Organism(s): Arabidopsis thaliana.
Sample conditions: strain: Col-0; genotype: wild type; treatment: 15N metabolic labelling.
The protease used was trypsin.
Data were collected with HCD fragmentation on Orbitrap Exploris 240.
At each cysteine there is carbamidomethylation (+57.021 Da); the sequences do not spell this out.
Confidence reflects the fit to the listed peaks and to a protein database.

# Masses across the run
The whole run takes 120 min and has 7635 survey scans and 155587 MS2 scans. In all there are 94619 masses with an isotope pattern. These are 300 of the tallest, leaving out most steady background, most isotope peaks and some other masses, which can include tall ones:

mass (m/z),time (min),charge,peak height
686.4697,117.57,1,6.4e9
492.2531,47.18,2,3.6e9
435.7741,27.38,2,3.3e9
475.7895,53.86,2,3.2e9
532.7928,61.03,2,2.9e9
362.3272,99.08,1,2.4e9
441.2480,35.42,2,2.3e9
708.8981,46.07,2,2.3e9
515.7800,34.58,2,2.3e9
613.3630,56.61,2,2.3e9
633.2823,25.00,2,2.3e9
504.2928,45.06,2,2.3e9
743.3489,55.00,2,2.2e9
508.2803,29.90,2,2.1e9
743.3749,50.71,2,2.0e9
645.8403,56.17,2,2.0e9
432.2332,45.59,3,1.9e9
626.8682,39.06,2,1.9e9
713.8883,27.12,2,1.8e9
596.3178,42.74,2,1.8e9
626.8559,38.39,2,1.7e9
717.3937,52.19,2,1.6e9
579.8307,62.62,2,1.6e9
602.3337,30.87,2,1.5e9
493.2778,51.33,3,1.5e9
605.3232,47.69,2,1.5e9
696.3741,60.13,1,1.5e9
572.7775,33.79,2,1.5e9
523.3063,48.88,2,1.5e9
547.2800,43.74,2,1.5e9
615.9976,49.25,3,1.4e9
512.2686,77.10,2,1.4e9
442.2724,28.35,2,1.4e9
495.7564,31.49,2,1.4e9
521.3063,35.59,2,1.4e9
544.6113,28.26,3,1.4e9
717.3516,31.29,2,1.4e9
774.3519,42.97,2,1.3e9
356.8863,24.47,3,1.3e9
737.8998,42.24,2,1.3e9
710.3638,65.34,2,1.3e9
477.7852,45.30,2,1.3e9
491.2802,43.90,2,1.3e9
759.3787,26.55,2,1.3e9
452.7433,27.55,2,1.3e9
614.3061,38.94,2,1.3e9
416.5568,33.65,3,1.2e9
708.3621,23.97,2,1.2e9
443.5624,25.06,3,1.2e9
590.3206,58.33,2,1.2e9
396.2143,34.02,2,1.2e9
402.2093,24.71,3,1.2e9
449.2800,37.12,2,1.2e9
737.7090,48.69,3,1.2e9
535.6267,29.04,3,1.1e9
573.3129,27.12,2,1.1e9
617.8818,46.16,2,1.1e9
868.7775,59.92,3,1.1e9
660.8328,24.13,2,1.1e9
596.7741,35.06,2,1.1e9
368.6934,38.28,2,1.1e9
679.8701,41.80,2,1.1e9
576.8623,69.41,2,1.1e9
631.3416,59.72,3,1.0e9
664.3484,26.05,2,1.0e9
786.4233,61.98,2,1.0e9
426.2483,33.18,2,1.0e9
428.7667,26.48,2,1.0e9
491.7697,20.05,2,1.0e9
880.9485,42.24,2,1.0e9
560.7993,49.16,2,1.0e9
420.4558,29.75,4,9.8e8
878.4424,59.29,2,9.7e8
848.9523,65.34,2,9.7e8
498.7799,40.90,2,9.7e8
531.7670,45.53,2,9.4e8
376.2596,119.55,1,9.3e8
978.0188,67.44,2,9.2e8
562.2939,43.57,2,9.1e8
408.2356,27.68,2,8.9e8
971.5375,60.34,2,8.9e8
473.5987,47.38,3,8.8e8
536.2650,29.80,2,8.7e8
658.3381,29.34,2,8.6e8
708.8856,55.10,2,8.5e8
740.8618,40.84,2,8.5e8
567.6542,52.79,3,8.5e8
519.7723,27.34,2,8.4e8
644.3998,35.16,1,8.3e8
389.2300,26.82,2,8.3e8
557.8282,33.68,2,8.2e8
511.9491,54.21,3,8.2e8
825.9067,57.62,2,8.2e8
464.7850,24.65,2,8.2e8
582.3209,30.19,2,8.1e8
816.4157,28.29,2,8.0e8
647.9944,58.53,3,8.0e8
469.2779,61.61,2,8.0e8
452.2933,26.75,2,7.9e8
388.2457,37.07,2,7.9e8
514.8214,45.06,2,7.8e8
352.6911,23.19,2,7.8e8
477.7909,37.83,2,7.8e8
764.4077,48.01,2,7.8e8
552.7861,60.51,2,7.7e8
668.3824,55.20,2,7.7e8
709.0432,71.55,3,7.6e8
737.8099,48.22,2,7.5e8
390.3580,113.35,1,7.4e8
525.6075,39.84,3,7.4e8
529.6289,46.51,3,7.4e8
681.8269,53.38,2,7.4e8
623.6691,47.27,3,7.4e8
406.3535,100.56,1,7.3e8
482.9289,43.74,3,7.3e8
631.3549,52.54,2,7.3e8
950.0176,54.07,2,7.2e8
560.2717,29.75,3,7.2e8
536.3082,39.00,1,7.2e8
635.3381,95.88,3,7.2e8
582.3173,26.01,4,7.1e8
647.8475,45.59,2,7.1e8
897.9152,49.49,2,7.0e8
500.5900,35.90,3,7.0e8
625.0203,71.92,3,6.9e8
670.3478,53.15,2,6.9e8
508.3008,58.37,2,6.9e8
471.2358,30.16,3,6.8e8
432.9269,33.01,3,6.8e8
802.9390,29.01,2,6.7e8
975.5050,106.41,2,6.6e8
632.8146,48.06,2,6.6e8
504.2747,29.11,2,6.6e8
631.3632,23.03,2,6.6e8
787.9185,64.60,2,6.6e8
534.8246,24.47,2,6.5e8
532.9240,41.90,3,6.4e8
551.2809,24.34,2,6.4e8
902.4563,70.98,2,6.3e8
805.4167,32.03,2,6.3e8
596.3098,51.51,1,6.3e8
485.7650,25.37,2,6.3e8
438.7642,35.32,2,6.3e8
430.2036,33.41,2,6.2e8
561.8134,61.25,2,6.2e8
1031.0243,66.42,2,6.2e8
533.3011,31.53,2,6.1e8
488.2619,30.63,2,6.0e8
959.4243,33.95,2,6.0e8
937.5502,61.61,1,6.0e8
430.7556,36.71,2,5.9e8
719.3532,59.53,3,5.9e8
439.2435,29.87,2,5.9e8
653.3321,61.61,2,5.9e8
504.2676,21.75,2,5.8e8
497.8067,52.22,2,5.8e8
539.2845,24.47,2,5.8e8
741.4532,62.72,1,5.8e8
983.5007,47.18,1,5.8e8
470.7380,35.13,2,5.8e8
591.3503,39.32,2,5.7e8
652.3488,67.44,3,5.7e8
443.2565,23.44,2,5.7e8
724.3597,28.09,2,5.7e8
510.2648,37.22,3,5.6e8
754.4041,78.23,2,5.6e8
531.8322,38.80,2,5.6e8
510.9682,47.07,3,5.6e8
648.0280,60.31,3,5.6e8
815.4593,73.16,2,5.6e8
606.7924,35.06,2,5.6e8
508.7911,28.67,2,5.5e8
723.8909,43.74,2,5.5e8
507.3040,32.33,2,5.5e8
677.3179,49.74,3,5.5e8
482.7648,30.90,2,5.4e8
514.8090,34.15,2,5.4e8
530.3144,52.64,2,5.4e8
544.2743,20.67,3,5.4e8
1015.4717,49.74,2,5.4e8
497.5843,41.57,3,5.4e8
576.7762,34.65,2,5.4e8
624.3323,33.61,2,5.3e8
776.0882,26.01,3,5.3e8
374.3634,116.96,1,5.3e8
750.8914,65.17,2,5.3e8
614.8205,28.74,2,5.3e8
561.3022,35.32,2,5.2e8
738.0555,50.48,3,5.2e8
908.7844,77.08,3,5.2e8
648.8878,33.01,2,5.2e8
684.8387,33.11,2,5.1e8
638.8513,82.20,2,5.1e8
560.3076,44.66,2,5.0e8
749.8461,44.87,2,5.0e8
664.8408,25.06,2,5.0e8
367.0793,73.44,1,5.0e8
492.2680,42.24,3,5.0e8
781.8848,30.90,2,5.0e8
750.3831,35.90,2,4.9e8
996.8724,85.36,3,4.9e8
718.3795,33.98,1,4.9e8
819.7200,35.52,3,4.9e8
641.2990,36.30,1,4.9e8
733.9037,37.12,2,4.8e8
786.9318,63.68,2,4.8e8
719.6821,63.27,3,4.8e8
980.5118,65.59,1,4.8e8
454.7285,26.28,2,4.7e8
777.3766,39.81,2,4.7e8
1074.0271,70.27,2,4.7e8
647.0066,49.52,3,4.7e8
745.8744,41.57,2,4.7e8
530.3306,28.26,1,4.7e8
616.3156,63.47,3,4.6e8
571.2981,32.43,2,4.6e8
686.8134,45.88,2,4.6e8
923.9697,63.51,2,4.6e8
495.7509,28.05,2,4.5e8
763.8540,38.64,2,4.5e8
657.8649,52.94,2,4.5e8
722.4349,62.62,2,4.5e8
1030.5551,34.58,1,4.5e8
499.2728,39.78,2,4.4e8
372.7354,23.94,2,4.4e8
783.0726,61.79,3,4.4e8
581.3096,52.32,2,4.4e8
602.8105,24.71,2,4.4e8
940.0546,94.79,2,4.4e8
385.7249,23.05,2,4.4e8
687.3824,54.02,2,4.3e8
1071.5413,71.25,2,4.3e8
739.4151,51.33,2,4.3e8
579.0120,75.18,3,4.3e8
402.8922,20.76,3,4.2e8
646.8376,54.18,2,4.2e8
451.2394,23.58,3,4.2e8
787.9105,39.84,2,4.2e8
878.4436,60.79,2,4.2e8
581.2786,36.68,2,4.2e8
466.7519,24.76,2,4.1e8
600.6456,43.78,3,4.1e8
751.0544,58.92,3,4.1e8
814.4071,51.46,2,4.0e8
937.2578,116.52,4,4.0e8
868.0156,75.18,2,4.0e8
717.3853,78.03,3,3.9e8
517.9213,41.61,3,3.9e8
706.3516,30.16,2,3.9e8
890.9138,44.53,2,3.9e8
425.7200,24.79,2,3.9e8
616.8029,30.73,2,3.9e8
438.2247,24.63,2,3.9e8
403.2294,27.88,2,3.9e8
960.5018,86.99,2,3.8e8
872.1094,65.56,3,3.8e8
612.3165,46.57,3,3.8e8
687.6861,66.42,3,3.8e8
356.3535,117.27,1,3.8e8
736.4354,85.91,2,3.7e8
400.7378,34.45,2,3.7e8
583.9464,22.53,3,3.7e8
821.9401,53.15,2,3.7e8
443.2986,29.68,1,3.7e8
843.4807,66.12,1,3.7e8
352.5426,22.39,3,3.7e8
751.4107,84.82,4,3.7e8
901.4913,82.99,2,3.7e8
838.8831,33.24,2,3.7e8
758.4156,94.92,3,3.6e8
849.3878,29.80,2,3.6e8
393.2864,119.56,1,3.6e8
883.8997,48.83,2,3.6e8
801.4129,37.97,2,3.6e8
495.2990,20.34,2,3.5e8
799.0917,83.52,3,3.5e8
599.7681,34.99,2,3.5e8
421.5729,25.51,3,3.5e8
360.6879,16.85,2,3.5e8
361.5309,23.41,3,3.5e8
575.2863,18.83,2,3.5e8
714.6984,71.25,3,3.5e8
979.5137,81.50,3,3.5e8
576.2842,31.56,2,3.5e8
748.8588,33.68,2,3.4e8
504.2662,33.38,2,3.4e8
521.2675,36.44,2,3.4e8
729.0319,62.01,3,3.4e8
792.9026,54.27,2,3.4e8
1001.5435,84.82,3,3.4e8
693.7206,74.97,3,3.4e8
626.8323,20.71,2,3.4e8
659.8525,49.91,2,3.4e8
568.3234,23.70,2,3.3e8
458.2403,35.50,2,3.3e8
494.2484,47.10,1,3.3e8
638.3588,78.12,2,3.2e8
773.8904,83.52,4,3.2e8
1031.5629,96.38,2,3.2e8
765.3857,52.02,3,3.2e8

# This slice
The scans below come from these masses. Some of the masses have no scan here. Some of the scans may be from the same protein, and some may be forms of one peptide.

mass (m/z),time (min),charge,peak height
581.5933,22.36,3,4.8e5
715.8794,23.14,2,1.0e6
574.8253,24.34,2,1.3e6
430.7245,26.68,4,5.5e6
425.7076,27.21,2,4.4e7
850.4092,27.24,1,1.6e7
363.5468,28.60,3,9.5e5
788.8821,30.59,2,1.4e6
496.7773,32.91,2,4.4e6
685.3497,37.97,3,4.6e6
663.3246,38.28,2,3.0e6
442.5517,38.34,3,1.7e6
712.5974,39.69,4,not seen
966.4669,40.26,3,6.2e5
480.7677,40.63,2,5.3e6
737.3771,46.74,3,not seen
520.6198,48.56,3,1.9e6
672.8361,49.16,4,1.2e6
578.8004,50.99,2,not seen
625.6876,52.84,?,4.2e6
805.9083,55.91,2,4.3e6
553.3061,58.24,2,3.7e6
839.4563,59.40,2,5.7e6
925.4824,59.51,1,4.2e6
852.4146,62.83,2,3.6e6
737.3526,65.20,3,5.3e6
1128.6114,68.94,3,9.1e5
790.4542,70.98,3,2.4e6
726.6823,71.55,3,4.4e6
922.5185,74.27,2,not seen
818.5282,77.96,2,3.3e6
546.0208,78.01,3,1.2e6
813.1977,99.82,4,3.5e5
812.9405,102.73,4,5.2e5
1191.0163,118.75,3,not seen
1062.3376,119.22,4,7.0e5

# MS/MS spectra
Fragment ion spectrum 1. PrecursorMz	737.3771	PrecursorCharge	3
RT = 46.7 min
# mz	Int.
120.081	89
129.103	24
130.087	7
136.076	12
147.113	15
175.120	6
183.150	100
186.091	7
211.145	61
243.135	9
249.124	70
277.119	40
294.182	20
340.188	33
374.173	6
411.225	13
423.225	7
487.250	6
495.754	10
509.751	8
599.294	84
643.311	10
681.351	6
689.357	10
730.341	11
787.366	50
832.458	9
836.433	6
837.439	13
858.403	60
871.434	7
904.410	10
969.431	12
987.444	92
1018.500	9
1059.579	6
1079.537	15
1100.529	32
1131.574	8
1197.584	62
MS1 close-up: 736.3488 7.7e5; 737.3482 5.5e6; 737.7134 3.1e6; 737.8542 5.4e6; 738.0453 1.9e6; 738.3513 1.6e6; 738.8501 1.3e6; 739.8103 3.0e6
Likeliest peptide: KREDVENFINQGVYEIEK
Estimated confidence: highly likely
Protein: Serine protease SPPA, chloroplastic (SPPA, Q9C9C0)
Fragment annotation: immonium F at 120.081, y_1-H2O at 129.103, y_9 at 1079.537, y_1 at 147.113, y_7 at 837.439, immonium Y at 136.076, b_8 at 1018.500, b_9 at 1131.574, b_8(2+) at 509.751, y_1-NH3 at 130.087, b_7 at 871.434, y_5 at 681.351

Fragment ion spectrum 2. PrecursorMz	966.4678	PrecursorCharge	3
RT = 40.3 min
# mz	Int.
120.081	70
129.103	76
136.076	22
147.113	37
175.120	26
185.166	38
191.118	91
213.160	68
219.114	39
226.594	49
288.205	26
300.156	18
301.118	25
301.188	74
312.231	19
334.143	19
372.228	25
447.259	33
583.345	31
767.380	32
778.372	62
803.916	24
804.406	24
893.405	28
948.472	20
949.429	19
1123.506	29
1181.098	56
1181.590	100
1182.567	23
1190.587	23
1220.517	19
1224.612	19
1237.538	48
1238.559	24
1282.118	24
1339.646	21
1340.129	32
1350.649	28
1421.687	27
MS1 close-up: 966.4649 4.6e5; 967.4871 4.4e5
Likeliest peptide: AFDDSPASSAEMEKEKQEQLLDGVSGK picked at isotope +1
Estimated confidence: about even
Protein: Serine protease SPPA, chloroplastic (SPPA, Q9C9C0), if the peptide is right
Fragment annotation: y_22(2+) isotope at 1181.590, a_2 at 191.118, y_1-H2O at 129.103, immonium F at 120.081, y_22(2+) at 1181.098, b_2 at 219.114, y_1 at 147.113, y_5 at 447.259, y_4-H2O at 372.228, y_24(2+) at 1282.118, y_25(2+) at 1339.646, b_3 at 334.143, y_23(2+) at 1224.612

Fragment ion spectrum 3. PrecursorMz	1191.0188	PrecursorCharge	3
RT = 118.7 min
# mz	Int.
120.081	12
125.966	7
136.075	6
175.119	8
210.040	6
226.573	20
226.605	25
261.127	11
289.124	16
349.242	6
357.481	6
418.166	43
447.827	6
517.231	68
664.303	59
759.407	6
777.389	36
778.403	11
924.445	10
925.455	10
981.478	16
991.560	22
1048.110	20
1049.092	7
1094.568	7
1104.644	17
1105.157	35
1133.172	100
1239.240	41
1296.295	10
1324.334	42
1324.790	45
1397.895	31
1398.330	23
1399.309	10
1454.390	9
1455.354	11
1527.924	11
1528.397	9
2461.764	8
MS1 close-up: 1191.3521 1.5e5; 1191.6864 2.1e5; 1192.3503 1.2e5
Likeliest peptide: (+27.99)-M(+15.99)IEVFLFGIVLGLIPITLAGLFVTAYLQYRR
Estimated confidence: about even
Protein: Cytochrome b6-f complex subunit 5 (petG, P56775), if the peptide is right
Fragment annotation: y_20(2+) at 1133.172, b_4 at 517.231, b_5 at 664.303, b_3 at 418.166, y_22(2+) at 1239.240, b_6 at 777.389, y_17(2+) at 991.560, y_18(2+) at 1048.110, y_19(2+) at 1104.644, b_8 at 981.478, b_2 at 289.124, immonium F at 120.081, y_27(2+) at 1527.924, a_2 at 261.127, b_7 isotope at 925.455, b_7 at 924.445, y_26(2+) at 1454.390, y_1 at 175.119, b_9 at 1094.568, immonium Y at 136.075

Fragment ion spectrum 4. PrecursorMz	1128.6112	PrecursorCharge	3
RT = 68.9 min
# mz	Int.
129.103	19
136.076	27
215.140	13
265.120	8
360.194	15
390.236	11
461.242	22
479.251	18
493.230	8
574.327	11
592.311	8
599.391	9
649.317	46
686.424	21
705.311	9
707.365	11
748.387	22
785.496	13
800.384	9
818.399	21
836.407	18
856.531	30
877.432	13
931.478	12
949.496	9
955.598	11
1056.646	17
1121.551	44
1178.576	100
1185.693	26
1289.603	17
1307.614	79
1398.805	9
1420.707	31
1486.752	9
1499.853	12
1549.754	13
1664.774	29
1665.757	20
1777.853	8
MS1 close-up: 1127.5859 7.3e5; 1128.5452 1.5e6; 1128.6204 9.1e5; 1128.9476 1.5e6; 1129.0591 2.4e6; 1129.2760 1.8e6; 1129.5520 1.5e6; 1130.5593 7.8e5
Likeliest peptide: LKPPFPANAGLYGCPTTVTNVETVAVSPTILR
Estimated confidence: highly likely
Protein: NADH dehydrogenase [ubiquinone] flavoprotein 1, mitochondrial (At5g08530, Q9FNN5)
Fragment annotation: y_8 at 856.531, immonium Y at 136.076, y_11 at 1185.693, y_6 at 686.424, y_10 at 1056.646, y_7 at 785.496, y_14 at 1499.853, y_9 at 955.598, y_5 at 599.391, y_13 at 1398.805, b_14 at 1486.752
Probable co-eluting peptide: LTYTLDEIEGPFEVGSDGSVK, charge 2, m/z 1128.56; its peaks: b_2 at 215.140, y_4 at 390.236, b_4 at 479.251, y_7 at 649.317, b_6 at 707.365, y_8 at 748.387, b_7 at 836.407, y_9 at 877.432, b_8 at 949.496, y_11 at 1121.551, y_12 at 1178.576, y_13 at 1307.614, y_14 at 1420.707, y_15 at 1549.754, y_16 at 1664.774, y_17 at 1777.853

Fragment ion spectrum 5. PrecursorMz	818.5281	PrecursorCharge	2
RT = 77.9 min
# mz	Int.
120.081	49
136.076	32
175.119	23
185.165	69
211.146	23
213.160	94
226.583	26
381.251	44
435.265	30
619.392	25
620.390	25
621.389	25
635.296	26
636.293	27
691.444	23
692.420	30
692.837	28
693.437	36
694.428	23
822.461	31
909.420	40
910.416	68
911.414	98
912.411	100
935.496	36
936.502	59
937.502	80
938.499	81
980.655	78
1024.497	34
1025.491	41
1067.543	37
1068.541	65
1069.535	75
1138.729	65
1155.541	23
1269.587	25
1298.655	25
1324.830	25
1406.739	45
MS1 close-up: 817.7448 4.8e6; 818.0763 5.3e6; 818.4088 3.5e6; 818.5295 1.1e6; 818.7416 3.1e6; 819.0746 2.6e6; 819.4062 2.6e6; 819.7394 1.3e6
Likeliest peptide: IVVSVGTPLGLGVAILK
Estimated confidence: highly likely
Protein: Uncharacterized protein PAM68-like (At5g52780, Q9LTD9)
Fragment annotation: b_2 at 213.160, y_10 at 980.655, a_2 at 185.165, y_12 at 1138.729, b_4-H2O at 381.251, y_14 at 1324.830, y_13(2+) at 619.392

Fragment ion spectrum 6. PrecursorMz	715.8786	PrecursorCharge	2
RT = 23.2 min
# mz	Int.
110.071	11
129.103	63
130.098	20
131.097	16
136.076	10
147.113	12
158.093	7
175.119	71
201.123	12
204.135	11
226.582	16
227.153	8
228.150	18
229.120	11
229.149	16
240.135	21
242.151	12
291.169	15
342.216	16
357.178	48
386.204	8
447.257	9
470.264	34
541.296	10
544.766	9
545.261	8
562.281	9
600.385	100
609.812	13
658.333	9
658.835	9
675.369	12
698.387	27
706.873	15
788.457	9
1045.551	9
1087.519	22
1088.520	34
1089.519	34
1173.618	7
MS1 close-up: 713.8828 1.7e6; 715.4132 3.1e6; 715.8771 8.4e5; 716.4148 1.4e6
Likeliest peptide: EKQEQLLDGVSGK
Estimated confidence: almost certain
Protein: Serine protease SPPA, chloroplastic (SPPA, Q9C9C0)
Fragment annotation: y_1-H2O at 129.103, b_2-H2O at 240.135, prec-H2O(2+) at 706.873, y_3 at 291.169, y_1 at 147.113, y_7 at 675.369, y_2 at 204.135, y_6 at 562.281, y_5 at 447.257, y_10 at 1045.551, y_7-NH3 at 658.333, y_8 at 788.457, b_3 at 386.204, y_6-NH3 at 545.261, y_11 at 1173.618

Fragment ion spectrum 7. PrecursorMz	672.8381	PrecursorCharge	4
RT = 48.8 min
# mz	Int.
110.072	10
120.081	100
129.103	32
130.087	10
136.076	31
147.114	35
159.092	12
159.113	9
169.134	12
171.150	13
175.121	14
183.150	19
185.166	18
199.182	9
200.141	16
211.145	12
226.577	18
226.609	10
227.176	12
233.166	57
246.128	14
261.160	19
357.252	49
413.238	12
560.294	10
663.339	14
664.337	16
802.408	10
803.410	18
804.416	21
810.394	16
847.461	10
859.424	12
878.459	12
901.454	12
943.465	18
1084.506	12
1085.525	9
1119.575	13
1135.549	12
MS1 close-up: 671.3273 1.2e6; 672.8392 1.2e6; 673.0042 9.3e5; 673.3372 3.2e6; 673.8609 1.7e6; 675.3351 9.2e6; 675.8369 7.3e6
Likeliest peptide: LFCISGHVNKPCTVEEEMSIPLK
Estimated confidence: about even
Protein: NADH dehydrogenase [ubiquinone] flavoprotein 1, mitochondrial (At5g08530, Q9FNN5), if the peptide is right
Fragment annotation: immonium F at 120.081, a_2 at 233.166, y_3 at 357.252, y_1 at 147.114, y_1-H2O at 129.103, b_2 at 261.160, b_21(3+) at 810.394, immonium H at 110.072, y_1-NH3 at 130.087

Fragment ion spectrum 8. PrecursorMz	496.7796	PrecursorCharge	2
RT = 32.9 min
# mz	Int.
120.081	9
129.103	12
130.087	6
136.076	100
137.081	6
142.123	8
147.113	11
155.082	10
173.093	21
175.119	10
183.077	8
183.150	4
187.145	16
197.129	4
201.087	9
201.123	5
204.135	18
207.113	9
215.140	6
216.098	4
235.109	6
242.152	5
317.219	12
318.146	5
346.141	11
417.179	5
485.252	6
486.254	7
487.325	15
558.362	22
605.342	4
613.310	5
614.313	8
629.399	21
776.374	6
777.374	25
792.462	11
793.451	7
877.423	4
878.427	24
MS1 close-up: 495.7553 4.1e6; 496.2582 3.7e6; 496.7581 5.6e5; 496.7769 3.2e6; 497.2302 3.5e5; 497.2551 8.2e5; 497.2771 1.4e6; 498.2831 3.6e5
Likeliest peptide: EAYAAGLLGK
Estimated confidence: almost certain
Protein: NADH dehydrogenase [ubiquinone] flavoprotein 1, mitochondrial (At5g08530, Q9FNN5)
Fragment annotation: immonium Y at 136.076, y_6 at 558.362, y_7 at 629.399, a_2 at 173.093, y_2 at 204.135, y_5 at 487.325, y_3 at 317.219, y_1-H2O at 129.103, y_8 at 792.462, b_3-H2O at 346.141, y_1 at 147.113, int(AY-CO) at 207.113, b_2 at 201.087, b_2-H2O at 183.077, int(AY) at 235.109, y_1-NH3 at 130.087, immonium Y isotope at 137.081, b_4-H2O at 417.179, int(AGL) at 242.152

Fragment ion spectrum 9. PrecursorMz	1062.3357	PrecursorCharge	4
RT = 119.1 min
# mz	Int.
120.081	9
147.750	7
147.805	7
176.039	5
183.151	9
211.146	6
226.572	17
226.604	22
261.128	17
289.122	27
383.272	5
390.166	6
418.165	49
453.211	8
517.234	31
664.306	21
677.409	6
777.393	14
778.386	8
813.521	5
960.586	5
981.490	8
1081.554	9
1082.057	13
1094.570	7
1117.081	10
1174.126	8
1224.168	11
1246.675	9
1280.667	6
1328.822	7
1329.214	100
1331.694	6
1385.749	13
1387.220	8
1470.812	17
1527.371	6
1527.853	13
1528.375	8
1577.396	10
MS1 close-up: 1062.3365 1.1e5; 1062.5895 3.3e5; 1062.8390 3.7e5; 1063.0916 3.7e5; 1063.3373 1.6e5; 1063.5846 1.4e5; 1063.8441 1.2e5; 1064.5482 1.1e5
Likeliest peptide: (+27.99)-M(+15.99)IEVFLFGIVLGLIPITLAGLFVTAYLQYRRGDQLDF
Estimated confidence: about even
Protein: Cytochrome b6-f complex subunit 5 (petG, P56775), if the peptide is right
Fragment annotation: y_23(2+) at 1329.214, b_3 at 418.165, b_4 at 517.234, b_2 at 289.122, b_5 at 664.306, y_26(2+) at 1470.812, a_2 at 261.128, b_6 at 777.393, y_24(2+) at 1385.749, y_18(2+) isotope at 1082.057, y_21(2+) at 1224.168, y_19(2+) at 1117.081, immonium F at 120.081, int(IP-CO) at 183.151, y_18(2+) at 1081.554, b_8 at 981.490, y_12-H2O(2+) at 778.386, b_9 at 1094.570, y_27(2+) at 1527.371, y_22(2+) at 1280.667, int(IP) at 211.146, a_3 at 390.166, b_1 at 176.039

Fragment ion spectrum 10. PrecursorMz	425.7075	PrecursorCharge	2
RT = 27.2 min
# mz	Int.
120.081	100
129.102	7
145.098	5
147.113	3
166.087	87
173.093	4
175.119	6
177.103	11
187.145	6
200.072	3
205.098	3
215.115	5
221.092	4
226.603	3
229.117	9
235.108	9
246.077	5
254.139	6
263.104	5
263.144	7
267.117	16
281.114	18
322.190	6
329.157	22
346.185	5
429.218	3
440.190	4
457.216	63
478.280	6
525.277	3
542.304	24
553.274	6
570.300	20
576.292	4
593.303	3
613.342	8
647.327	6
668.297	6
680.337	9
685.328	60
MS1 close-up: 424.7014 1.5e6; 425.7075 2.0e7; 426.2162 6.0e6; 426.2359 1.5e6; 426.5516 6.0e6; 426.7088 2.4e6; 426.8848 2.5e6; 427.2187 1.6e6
Likeliest peptide: RGDQLDF
Estimated confidence: almost certain
Protein: Cytochrome b6-f complex subunit 5 (petG, P56775)
Fragment annotation: immonium F at 120.081, y_1 at 166.087, b_4 at 457.216, b_6 at 685.328, a_5 at 542.304, b_3 at 329.157, b_5 at 570.300, y_2 at 281.114, int(LD) at 229.117, b_6-NH3 at 668.297, b_5-NH3 at 553.274, y_2-H2O at 263.104, b_4-NH3 at 440.190, a_4 at 429.218

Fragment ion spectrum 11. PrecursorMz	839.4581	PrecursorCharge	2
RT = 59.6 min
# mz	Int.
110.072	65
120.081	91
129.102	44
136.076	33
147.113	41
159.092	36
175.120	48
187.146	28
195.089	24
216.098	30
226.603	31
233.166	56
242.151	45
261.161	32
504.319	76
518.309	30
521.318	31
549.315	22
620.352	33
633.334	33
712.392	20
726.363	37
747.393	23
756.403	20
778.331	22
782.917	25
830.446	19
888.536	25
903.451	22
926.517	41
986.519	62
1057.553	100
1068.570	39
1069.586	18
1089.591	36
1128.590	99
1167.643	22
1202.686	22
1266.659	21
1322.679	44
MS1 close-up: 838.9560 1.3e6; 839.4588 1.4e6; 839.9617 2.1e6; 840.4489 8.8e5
Likeliest peptide: IFTNLYGLHDPFLK
Estimated confidence: almost certain
Protein: NADH dehydrogenase [ubiquinone] flavoprotein 1, mitochondrial (At5g08530, Q9FNN5)
Fragment annotation: immonium F at 120.081, y_4 at 504.319, immonium H at 110.072, a_2 at 233.166, y_1-H2O at 129.102, y_1 at 147.113, y_8 at 926.517, y_9 at 1089.591, immonium Y at 136.076, b_2 at 261.161, y_13(2+) at 782.917, y_6 at 756.403, prec-H2O(2+) at 830.446
Probable co-eluting peptide: LAGLGHAAFLFMTTAR, charge 2, m/z 838.95; its peaks: y_1 at 175.120, b_3 at 242.151, b_6 at 549.315, b_7 at 620.352, y_6 at 726.363, y_8 at 986.519, y_9 at 1057.553, y_10 at 1128.590, y_12 at 1322.679

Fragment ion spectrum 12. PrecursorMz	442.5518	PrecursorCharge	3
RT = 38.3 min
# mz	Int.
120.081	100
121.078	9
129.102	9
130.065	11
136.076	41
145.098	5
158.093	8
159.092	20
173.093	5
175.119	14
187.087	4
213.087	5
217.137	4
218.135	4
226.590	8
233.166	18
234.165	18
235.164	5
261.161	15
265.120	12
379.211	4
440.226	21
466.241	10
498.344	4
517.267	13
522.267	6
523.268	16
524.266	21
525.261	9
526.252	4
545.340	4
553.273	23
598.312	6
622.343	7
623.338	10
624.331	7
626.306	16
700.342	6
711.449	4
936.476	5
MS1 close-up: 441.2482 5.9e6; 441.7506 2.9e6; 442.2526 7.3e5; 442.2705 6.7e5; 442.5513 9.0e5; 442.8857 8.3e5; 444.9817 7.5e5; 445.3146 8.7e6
Likeliest peptide: RGPEWFSSFGR
Estimated confidence: almost certain
Protein: NADH dehydrogenase [ubiquinone] flavoprotein 1, mitochondrial (At5g08530, Q9FNN5)
Fragment annotation: immonium F at 120.081, y_5 at 553.273, b_4 at 440.226, immonium W at 159.092, b_5 at 626.306, y_1 at 175.119, y_4 at 466.241, y_1-NH3 at 158.093, a_5 at 598.312, y_6 at 700.342, y_3 at 379.211

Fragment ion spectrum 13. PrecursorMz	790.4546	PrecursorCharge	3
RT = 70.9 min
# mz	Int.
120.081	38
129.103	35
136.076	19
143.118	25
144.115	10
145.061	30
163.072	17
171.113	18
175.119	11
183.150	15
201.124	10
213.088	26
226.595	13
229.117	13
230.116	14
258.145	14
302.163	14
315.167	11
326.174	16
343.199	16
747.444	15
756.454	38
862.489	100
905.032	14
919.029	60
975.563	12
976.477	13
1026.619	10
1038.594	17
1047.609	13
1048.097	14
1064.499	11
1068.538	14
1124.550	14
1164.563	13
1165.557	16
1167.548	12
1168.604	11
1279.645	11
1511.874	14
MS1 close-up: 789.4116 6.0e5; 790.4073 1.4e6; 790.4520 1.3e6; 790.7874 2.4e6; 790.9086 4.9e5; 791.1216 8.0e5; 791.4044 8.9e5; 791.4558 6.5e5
Likeliest peptide: KVTLVELSRPSTSLPDILSGIGS
Estimated confidence: highly likely
Protein: Serine protease SPPA, chloroplastic (SPPA, Q9C9C0)
Fragment annotation: b_16(2+) at 862.489, b_17(2+) at 919.029, b_14(2+) at 756.454, y_2-H2O at 145.061, int(PD) at 213.088, int(GI-CO) at 143.118, int(GI) at 171.113, b_20-H2O(2+) at 1038.594, y_2 at 163.072, int(LPD) at 326.174, b_14-H2O(2+) at 747.444, b_14 at 1511.874, y_3-H2O at 258.145, b_20(2+) at 1047.609, int(VE) at 229.117, b_18(2+) at 975.563, y_4-H2O at 315.167, int(VT) at 201.124, b_9 at 1026.619

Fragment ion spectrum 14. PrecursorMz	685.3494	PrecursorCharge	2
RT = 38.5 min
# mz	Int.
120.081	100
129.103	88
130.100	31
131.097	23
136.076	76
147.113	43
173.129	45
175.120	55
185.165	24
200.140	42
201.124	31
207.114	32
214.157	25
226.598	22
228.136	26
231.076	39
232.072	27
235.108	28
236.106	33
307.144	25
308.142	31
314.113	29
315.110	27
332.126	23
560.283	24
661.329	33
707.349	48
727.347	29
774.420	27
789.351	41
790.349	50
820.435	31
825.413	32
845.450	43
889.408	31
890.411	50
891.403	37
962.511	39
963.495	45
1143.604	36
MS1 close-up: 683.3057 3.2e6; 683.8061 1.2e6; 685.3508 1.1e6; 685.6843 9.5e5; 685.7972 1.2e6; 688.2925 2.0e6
Likeliest peptide: no peptide assigned

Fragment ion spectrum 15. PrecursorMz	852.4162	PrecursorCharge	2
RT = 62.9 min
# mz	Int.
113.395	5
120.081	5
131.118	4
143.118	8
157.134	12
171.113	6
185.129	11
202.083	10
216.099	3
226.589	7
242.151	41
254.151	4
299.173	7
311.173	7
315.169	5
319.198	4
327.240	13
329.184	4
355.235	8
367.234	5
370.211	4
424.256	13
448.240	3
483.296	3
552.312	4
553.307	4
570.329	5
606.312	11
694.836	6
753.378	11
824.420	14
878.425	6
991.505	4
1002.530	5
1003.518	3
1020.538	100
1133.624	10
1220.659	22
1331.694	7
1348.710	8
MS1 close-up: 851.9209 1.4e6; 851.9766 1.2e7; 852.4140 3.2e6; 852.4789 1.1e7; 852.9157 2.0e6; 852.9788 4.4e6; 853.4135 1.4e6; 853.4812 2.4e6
Likeliest peptide: IDSPGGDALASDLMWR
Estimated confidence: about even
Protein: Serine protease SPPA, chloroplastic (SPPA, Q9C9C0), if the peptide is right
Fragment annotation: y_13(2+) at 694.836, y_7 at 878.425, y_8 at 991.505
Probable co-eluting peptide: ALGLQSLPVAFGTETAK, charge 2, m/z 851.98; its peaks: b_2 at 185.129, b_3 at 242.151, y_3 at 319.198, b_4 at 355.235, y_4 at 448.240, b_5 at 483.296, b_6 at 570.329, y_6 at 606.312, y_7 at 753.378, y_8 at 824.420, y_10 at 1020.538, y_11 at 1133.624, y_12 at 1220.659, y_13 at 1348.710

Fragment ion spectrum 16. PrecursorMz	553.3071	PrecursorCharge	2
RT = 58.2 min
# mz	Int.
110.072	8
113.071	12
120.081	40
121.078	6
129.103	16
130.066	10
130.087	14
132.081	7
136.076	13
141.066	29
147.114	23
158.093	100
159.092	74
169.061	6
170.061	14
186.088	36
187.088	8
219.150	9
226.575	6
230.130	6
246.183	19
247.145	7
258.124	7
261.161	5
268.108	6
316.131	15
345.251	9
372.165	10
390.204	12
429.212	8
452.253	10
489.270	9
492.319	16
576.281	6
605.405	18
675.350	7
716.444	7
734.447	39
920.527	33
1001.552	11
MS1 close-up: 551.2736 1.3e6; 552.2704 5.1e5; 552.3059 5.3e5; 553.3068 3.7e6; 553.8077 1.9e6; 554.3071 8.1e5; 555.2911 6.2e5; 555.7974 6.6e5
Likeliest peptide: NAWEIFVVK
Estimated confidence: almost certain
Protein: Serine protease SPPA, chloroplastic (SPPA, Q9C9C0)
Fragment annotation: a_2 at 158.093, immonium W at 159.092, immonium F at 120.081, y_6 at 734.447, b_2 at 186.088, y_7 at 920.527, y_1 at 147.114, y_2 at 246.183, y_5 at 605.405, y_1-H2O at 129.103, y_4 at 492.319, int(WE) at 316.131, y_1-NH3 at 130.087, int(EIF) at 390.204, y_7-NH3(2+) at 452.253, b_3 at 372.165, y_3 at 345.251, int(EIFV) at 489.270, int(FV-CO) at 219.150, int(WEI) at 429.212, y_6-H2O at 716.444, int(AW) at 258.124, int(FV) at 247.145, int(WEIF) at 576.281, b_2-NH3 at 169.061, int(AW-CO) at 230.130, int(IF) at 261.161

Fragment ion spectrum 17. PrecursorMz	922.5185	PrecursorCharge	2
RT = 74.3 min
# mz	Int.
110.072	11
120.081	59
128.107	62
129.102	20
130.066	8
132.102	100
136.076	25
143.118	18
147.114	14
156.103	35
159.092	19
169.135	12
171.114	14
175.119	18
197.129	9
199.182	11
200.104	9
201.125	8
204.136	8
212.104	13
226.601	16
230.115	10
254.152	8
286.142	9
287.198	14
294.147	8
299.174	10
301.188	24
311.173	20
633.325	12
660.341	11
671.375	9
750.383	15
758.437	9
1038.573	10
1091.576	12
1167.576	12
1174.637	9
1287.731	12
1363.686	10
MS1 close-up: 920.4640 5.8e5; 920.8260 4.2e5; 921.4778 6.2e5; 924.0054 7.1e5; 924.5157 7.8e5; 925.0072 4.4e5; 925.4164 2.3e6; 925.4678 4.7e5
Likeliest peptide: NPVFVLSDTIAVEALQK
Estimated confidence: highly likely
Protein: CBS domain-containing protein CBSCBSPB4 (CBSCBSPB4, Q0WLC7)
Fragment annotation: immonium F at 120.081, b_3 at 311.173, y_1-H2O at 129.102, y_1 at 147.114, b_2 at 212.104, y_12 at 1287.731, y_7 at 758.437, y_11 at 1174.637, b_3-NH3 at 294.147

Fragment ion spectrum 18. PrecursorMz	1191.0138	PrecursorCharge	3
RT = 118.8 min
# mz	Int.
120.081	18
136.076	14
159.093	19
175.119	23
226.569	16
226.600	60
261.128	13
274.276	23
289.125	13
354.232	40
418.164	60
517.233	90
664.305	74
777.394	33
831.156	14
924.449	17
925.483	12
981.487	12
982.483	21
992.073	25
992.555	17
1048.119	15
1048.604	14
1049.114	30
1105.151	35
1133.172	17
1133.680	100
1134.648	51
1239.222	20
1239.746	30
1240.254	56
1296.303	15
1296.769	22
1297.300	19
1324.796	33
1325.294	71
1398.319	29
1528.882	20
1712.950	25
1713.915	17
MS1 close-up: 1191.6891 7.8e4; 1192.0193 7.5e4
Likeliest peptide: (+27.99)-M(+15.99)IEVFLFGIVLGLIPITLAGLFVTAYLQYRR
Estimated confidence: about even
Protein: Cytochrome b6-f complex subunit 5 (petG, P56775), if the peptide is right
Fragment annotation: b_4 at 517.233, b_5 at 664.305, b_3 at 418.164, b_6 at 777.394, y_1 at 175.119, y_22(2+) at 1239.222, immonium F at 120.081, b_7 at 924.449, y_20(2+) at 1133.172, y_18(2+) at 1048.119, immonium Y at 136.076, b_2 at 289.125, a_2 at 261.128, b_8 at 981.487

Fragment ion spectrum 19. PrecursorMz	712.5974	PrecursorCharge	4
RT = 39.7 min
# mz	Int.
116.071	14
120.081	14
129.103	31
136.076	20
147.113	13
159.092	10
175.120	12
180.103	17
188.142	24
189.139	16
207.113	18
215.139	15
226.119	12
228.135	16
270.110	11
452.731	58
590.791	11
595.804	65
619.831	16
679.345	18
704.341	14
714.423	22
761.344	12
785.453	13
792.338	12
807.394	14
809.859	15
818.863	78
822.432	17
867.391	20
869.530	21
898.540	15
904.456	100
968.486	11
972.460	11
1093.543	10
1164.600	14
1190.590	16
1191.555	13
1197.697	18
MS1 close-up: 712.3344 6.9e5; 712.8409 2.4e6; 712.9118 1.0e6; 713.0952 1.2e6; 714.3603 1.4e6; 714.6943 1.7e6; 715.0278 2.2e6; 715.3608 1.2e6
Likeliest peptide: TSEKPGRPDPDPEDDPPIPQEVFER
Estimated confidence: highly likely
Protein: Uncharacterized protein PAM68-like (At5g52780, Q9LTD9)
Fragment annotation: y_7 at 904.456, b_15(2+) at 818.863, y_7(2+) at 452.731, b_16(2+) at 867.391, y_5 at 679.345, b_15-H2O(2+) at 809.859, y_6 at 807.394, immonium F at 120.081, y_1 at 175.120, b_14(2+) at 761.344, y_3(2+) at 226.119, b_11(2+) at 590.791, b_9 at 968.486, b_18(2+) at 972.460
Probable co-eluting peptide: VQGEILAPALTNAK, charge 2, m/z 712.91; its peaks: y_1 at 147.113, b_2 at 228.135, y_7 at 714.423, y_8 at 785.453, y_9 at 898.540, y_12 at 1197.697

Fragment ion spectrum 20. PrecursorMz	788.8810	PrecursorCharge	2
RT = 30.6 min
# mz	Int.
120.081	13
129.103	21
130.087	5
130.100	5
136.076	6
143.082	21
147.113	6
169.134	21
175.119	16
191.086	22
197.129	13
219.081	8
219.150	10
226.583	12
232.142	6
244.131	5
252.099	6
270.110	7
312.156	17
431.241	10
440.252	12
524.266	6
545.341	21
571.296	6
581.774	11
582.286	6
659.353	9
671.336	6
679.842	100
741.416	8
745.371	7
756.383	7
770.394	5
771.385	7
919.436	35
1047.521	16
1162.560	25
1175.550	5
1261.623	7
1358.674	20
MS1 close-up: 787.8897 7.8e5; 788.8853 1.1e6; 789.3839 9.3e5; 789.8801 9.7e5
Likeliest peptide: SMPVDKMEEVAQGR
Estimated confidence: almost certain
Protein: Serine protease SPPA, chloroplastic (SPPA, Q9C9C0)
Fragment annotation: y_12(2+) at 679.842, y_8 at 919.436, y_10 at 1162.560, a_2 at 191.086, int(PV-CO) at 169.134, y_12 at 1358.674, int(PVD) at 312.156, y_9 at 1047.521, y_1 at 175.119, int(PV) at 197.129, int(PVDK) at 440.252, y_10(2+) at 581.774, y_4 at 431.241, y_6 at 659.353, b_2 at 219.081, y_11 at 1261.623, y_13(2+) at 745.371, int(PVDKM) at 571.296, y_12-NH3(2+) at 671.336, y_9(2+) at 524.266, y_2 at 232.142, int(DK) at 244.131, y_7-H2O at 770.394

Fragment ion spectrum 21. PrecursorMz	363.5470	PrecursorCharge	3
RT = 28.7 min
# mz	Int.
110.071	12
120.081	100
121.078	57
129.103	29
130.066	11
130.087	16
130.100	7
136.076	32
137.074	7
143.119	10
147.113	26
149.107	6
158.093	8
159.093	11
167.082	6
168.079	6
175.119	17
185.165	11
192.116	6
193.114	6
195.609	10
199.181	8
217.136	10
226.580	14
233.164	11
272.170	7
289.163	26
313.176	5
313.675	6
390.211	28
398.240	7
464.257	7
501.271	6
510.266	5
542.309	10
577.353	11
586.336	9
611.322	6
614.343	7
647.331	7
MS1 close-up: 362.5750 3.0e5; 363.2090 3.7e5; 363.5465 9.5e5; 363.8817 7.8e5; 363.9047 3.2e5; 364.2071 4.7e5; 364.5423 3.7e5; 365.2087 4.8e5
Likeliest peptide: KWTLGLTGGR
Estimated confidence: almost certain
Protein: Serine protease SPPA, chloroplastic (SPPA, Q9C9C0)
Fragment annotation: y_4 at 390.211, y_3 at 289.163, y_1 at 175.119, immonium W at 159.093, y_6-H2O at 542.309, y_4(2+) at 195.609, b_5 at 586.336, b_2(2+) at 158.093

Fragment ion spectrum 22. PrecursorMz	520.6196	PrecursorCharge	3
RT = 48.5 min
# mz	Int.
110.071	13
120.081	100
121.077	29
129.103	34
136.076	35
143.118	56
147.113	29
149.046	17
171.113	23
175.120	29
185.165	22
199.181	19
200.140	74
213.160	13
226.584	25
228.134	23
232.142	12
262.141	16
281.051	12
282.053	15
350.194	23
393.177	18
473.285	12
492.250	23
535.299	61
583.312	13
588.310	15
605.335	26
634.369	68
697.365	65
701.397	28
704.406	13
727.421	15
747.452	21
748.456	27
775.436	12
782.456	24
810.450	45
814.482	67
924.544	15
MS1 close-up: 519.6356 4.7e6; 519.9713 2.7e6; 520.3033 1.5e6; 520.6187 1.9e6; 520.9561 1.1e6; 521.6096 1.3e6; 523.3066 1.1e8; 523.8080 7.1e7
Likeliest peptide: AVQSGLGTAAVIVMDK
Estimated confidence: almost certain
Protein: NADH dehydrogenase [ubiquinone] flavoprotein 1, mitochondrial (At5g08530, Q9FNN5)
Fragment annotation: a_2 at 143.118, y_1-H2O at 129.103, y_1 at 147.113, y_5 at 605.335, b_2 at 171.113, y_4 at 492.250, int(GLG) at 228.134, y_3 at 393.177, y_2 at 262.141, y_5-NH3 at 588.310, y_6 at 704.406, y_7 at 775.436
Probable co-eluting peptide: TRVPENIIVGFVGR, charge 3, m/z 519.64; its peaks: y_1 at 175.120, y_2 at 232.142, y_5 at 535.299, y_6 at 634.369, b_6 at 697.365, y_7 at 747.452, b_7 at 810.450

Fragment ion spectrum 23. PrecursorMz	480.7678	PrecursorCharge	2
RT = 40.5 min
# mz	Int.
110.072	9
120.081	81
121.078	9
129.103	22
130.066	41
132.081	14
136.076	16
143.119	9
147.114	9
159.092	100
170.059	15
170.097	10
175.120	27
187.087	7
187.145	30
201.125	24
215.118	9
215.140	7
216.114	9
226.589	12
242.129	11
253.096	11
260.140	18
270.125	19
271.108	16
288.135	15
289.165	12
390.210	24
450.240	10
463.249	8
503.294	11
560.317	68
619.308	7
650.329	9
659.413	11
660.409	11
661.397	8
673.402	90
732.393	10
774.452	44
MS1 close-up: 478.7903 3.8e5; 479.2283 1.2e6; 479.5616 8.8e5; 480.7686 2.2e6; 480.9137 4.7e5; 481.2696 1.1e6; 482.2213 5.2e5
Against scan 21, this peptide measures about 128.10 Da lighter. Recurring here: scan 21's y_1, y_3 and y_4.
Likeliest peptide: WTLGLTGGR
Estimated confidence: almost certain
Protein: Serine protease SPPA, chloroplastic (SPPA, Q9C9C0)
Fragment annotation: immonium W at 159.092, y_7 at 673.402, y_6 at 560.317, y_8 at 774.452, int(TL-CO) at 187.145, y_1 at 175.120, y_4 at 390.210, b_2-H2O at 270.125, a_2 at 260.140, b_2 at 288.135, y_3 at 289.165, y_5 at 503.294, y_2-NH3 at 215.118, int(TL) at 215.140

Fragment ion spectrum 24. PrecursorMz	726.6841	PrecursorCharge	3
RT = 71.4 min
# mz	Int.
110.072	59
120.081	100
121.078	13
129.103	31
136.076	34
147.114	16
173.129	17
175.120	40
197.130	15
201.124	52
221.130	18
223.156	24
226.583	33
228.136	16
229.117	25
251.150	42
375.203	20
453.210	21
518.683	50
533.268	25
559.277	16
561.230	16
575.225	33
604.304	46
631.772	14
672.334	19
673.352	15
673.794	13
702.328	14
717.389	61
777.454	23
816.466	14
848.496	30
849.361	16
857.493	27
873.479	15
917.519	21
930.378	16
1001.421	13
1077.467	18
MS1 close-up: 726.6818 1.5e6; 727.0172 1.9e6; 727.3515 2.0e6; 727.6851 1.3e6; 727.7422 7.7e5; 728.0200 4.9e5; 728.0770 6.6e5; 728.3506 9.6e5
Likeliest peptide: SPTAEVDDDAESLAFAVELAK
Estimated confidence: highly likely
Protein: Protein Iojap, chloroplastic (IJ, Q9LDY9)
Fragment annotation: immonium F at 120.081, y_2-NH3 at 201.124, y_1-H2O at 129.103, y_8 at 848.496, y_7 at 777.454, y_1 at 147.114, b_9 at 930.378, y_13-H2O(2+) at 673.352, b_10 at 1001.421

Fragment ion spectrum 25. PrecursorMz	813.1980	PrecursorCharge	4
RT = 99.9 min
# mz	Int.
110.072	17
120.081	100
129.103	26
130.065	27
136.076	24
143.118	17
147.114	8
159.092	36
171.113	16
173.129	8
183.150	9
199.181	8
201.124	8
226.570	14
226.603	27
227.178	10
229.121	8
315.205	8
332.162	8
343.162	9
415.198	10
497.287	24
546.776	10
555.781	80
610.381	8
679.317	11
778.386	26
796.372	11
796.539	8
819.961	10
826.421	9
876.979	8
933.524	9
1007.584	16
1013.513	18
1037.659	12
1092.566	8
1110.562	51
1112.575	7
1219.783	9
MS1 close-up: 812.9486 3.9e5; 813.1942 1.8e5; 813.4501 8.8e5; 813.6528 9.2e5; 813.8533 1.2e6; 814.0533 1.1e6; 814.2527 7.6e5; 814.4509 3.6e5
Likeliest peptide: VANGDVKPNSWTLLDFGDVVIHLFLPPQR picked at isotope +2
Estimated confidence: less likely
Close rivals: VAN(+0.98)GDVKPNSWTLLDFGDVVIHLFLPPQR picked at isotope +1 [less likely]
Deamidation and a 13C precursor both add about 1 Da.
Protein: Protein Iojap, chloroplastic (IJ, Q9LDY9), if the peptide is right
Fragment annotation for the leading candidate: immonium F at 120.081, immonium W at 159.092, y_4 at 497.287, immonium H at 110.072, a_2 at 143.118, b_2 at 171.113, y_8 at 1007.584, y_16(2+) at 933.524, y_10(2+) at 610.381, y_15(2+) at 876.979, b_21-NH3(2+) at 1112.575

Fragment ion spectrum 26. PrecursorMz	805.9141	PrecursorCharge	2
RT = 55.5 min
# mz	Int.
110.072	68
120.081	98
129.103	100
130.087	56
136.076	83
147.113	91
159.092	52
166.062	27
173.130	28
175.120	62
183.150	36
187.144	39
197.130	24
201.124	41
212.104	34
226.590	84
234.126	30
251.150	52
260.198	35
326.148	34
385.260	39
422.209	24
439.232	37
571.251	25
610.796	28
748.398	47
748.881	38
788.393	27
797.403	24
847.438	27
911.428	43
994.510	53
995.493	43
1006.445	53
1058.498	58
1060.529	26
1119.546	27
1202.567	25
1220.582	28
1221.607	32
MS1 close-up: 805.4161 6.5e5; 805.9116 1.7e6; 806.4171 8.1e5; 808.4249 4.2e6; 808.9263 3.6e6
Likeliest peptide: DIRYDDEVITMLK
Estimated confidence: almost certain
Protein: Serine protease SPPA, chloroplastic (SPPA, Q9C9C0)
Fragment annotation: y_1-H2O at 129.103, y_1 at 147.113, immonium Y at 136.076, y_1-NH3 at 130.087, b_8 at 1006.445, y_12(2+) at 748.398, a_2 at 201.124, y_2 at 260.198, b_10 at 1220.582, b_10(2+) at 610.796, b_9 at 1119.546, b_10-H2O at 1202.567, prec-NH3(2+) at 797.403

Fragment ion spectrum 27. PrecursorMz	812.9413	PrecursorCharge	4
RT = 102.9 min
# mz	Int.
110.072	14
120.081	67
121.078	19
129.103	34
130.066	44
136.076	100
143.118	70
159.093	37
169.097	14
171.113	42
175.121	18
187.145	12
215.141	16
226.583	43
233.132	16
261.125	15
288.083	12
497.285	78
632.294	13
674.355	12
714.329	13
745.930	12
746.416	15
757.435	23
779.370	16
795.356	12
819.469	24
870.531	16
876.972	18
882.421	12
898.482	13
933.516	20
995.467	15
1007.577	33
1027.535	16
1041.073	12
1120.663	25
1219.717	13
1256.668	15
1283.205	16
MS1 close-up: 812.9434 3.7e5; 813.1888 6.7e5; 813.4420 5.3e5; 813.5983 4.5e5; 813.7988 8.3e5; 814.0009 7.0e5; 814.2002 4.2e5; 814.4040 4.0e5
Likeliest peptide: VANGDVKPNSWTLLDFGDVVIHLFLPPQR picked at isotope +1
Estimated confidence: about even
Close rivals: VAN(+0.98)GDVKPNSWTLLDFGDVVIHLFLPPQR [less likely]; VANGDVKPN(+0.98)SWTLLDFGDVVIHLFLPPQR [less likely]
Deamidation and a 13C precursor both add about 1 Da.
Protein: Protein Iojap, chloroplastic (IJ, Q9LDY9)
Fragment annotation for the leading candidate: y_4 at 497.285, a_2 at 143.118, immonium F at 120.081, b_2 at 171.113, immonium W at 159.093, y_8 at 1007.577, y_9 at 1120.663, y_14(2+) at 819.469, y_6 at 757.435, y_16(2+) at 933.516, y_1 at 175.121, y_15(2+) at 876.972, y_7 at 870.531, int(TL) at 215.141, immonium H at 110.072, y_10 at 1219.717, int(TL-CO) at 187.145, y_13(2+) at 745.930

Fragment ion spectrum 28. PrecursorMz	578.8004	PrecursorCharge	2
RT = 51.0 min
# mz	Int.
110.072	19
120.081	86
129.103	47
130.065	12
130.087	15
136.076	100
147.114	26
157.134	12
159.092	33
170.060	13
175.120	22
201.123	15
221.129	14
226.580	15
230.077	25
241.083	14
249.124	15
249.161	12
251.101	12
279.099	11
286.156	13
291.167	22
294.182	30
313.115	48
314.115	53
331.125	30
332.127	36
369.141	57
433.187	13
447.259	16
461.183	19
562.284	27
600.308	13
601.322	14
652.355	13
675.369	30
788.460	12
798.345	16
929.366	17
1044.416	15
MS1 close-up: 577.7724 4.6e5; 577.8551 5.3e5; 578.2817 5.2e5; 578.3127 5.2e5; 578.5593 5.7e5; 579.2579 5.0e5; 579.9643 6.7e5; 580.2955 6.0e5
Against scan 6, the neutral mass is about 274.16 Da lighter. Recurring here: scan 6's y_1, y_3, y_5, y_6, y_7 and y_8.
Likeliest peptide: (-17.03)-QEQLLDGVSGK
Estimated confidence: almost certain
Protein: Serine protease SPPA, chloroplastic (SPPA, Q9C9C0)
Fragment annotation: b_3 at 369.141, y_1-H2O at 129.103, y_7 at 675.369, y_6 at 562.284, y_1 at 147.114, y_3 at 291.167, y_5 at 447.259, y_1-NH3 at 130.087, b_2 at 241.083, y_8 at 788.460

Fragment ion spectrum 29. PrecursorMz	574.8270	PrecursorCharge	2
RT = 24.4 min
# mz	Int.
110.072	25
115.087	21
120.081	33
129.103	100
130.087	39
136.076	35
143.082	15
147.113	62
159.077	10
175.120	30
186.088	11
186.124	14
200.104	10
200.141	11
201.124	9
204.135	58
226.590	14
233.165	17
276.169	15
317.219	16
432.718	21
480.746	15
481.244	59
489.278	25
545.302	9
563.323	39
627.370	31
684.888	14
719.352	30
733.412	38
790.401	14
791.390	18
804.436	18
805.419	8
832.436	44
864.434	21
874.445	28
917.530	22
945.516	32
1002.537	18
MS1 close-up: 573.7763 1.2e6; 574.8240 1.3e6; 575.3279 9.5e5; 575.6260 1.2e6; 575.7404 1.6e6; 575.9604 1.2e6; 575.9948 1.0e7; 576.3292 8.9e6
Compared with scan 8, this peptide measures about 156.09 Da heavier. Shared peaks include that scan's y_1, y_2 and y_3.
Likeliest peptide: REAYAAGLLGK
Estimated confidence: highly likely
Protein: NADH dehydrogenase [ubiquinone] flavoprotein 1, mitochondrial (At5g08530, Q9FNN5)
Fragment annotation: y_1-H2O at 129.103, y_1 at 147.113, y_2 at 204.135, b_8 at 832.436, y_1-NH3 at 130.087, immonium Y at 136.076, b_9 at 945.516, b_7 at 719.352, a_8 at 804.436, b_10 at 1002.537, y_3 at 317.219, y_2-H2O at 186.124, int(AAG) at 200.104

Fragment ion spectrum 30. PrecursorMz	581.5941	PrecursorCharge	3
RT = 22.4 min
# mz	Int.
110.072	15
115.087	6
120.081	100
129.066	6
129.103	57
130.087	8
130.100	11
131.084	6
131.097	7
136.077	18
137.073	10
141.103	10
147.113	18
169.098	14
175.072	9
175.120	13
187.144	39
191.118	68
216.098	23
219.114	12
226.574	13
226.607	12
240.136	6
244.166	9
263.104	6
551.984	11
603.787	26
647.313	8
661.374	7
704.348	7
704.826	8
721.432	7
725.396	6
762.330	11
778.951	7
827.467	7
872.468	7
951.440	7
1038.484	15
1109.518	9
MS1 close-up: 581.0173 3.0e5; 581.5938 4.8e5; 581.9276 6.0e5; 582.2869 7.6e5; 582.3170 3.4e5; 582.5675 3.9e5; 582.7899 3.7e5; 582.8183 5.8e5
Likeliest peptide: AFDDSPASSAEMEKEK picked at isotope +1
Estimated confidence: almost certain
Protein: Serine protease SPPA, chloroplastic (SPPA, Q9C9C0)
Fragment annotation: immonium F at 120.081, a_2 at 191.118, y_1-H2O at 129.103, y_11(2+) at 603.787, y_1 at 147.113, y_9 at 1038.484, int(PA) at 169.098, b_2 at 219.114, y_14(2+) at 762.330, int(PA-CO) at 141.103, y_10 at 1109.518, int(SS) at 175.072, y_1-NH3 at 130.087, y_12(2+) at 647.313, y_13(2+) at 704.826, y_8 at 951.440, int(FD) at 263.104

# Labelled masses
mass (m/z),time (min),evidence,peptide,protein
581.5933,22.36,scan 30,AFDDSPASSAEMEKEK picked at isotope +1,SPPA
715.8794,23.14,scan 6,EKQEQLLDGVSGK,SPPA
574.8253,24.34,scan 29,REAYAAGLLGK,At5g08530
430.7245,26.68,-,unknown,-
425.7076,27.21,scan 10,RGDQLDF,petG
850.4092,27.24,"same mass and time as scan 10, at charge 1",RGDQLDF,petG
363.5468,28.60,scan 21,KWTLGLTGGR,SPPA
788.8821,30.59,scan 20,SMPVDKMEEVAQGR,SPPA
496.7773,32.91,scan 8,EAYAAGLLGK,At5g08530
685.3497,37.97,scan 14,unknown,-
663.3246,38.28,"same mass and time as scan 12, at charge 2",RGPEWFSSFGR,At5g08530
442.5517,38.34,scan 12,RGPEWFSSFGR,At5g08530
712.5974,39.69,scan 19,TSEKPGRPDPDPEDDPPIPQEVFER,At5g52780
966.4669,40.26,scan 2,AFDDSPASSAEMEKEKQEQLLDGVSGK picked at isotope +1 (uncertain),"SPPA, if the peptide is right"
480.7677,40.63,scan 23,WTLGLTGGR,SPPA
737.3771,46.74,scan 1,KREDVENFINQGVYEIEK,SPPA
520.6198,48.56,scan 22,AVQSGLGTAAVIVMDK,At5g08530
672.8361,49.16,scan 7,LFCISGHVNKPCTVEEEMSIPLK (uncertain),"At5g08530, if the peptide is right"
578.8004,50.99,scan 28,(-17.03)-QEQLLDGVSGK,SPPA
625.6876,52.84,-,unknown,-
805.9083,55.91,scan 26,DIRYDDEVITMLK,SPPA
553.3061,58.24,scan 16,NAWEIFVVK,SPPA
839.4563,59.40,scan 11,IFTNLYGLHDPFLK,At5g08530
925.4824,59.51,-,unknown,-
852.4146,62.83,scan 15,IDSPGGDALASDLMWR (uncertain),"SPPA, if the peptide is right"
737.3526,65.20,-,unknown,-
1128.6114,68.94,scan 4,LKPPFPANAGLYGCPTTVTNVETVAVSPTILR,At5g08530
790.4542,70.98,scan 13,KVTLVELSRPSTSLPDILSGIGS,SPPA
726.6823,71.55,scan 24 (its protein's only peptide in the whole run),SPTAEVDDDAESLAFAVELAK,IJ (rests on one peptide)
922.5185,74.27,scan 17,NPVFVLSDTIAVEALQK,CBSCBSPB4
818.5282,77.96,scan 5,IVVSVGTPLGLGVAILK,At5g52780
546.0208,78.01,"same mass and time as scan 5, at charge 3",IVVSVGTPLGLGVAILK,At5g52780
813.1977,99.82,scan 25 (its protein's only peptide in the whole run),VANGDVKPNSWTLLDFGDVVIHLFLPPQR picked at isotope +2 (only a guess),"IJ, if the peptide is right (rests on one peptide)"
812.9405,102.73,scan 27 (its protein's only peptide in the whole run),VANGDVKPNSWTLLDFGDVVIHLFLPPQR picked at isotope +1 (uncertain),IJ (rests on one peptide)
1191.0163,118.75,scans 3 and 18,(+27.99)-M(+15.99)IEVFLFGIVLGLIPITLAGLFVTAYLQYRR (only a guess),"petG, if the peptide is right"
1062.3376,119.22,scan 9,(+27.99)-M(+15.99)IEVFLFGIVLGLIPITLAGLFVTAYLQYRRGDQLDF (only a guess),"petG, if the peptide is right"

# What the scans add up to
- Scans 1, 6, 13, 16, 20, 21, 23, 26, 28 and 30: 10 peptides of Serine protease SPPA, chloroplastic (SPPA, Q9C9C0). These scans cover residues 60-86, 102-110, 302-319, 328-340, 364-373, 550-563 and 600-622 of its 677 residues. Scans 2 and 15 may belong here too.
- Scans 4, 8, 11, 12, 22 and 29: 6 peptides of NADH dehydrogenase [ubiquinone] flavoprotein 1, mitochondrial (At5g08530, Q9FNN5). These scans cover residues 64-77, 197-207, 248-290 and 367-382 of its 486 residues. Scan 7 may belong here too.
- Scans 5 and 19: 2 peptides of Uncharacterized protein PAM68-like (At5g52780, Q9LTD9). These scans cover residues 55-79 and 84-100 of its 168 residues.
- Scans 24 and 27: 2 peptides of Protein Iojap, chloroplastic (IJ, Q9LDY9). These scans cover residues 109-129 and 183-211 of its 238 residues. Scan 25 may belong here too.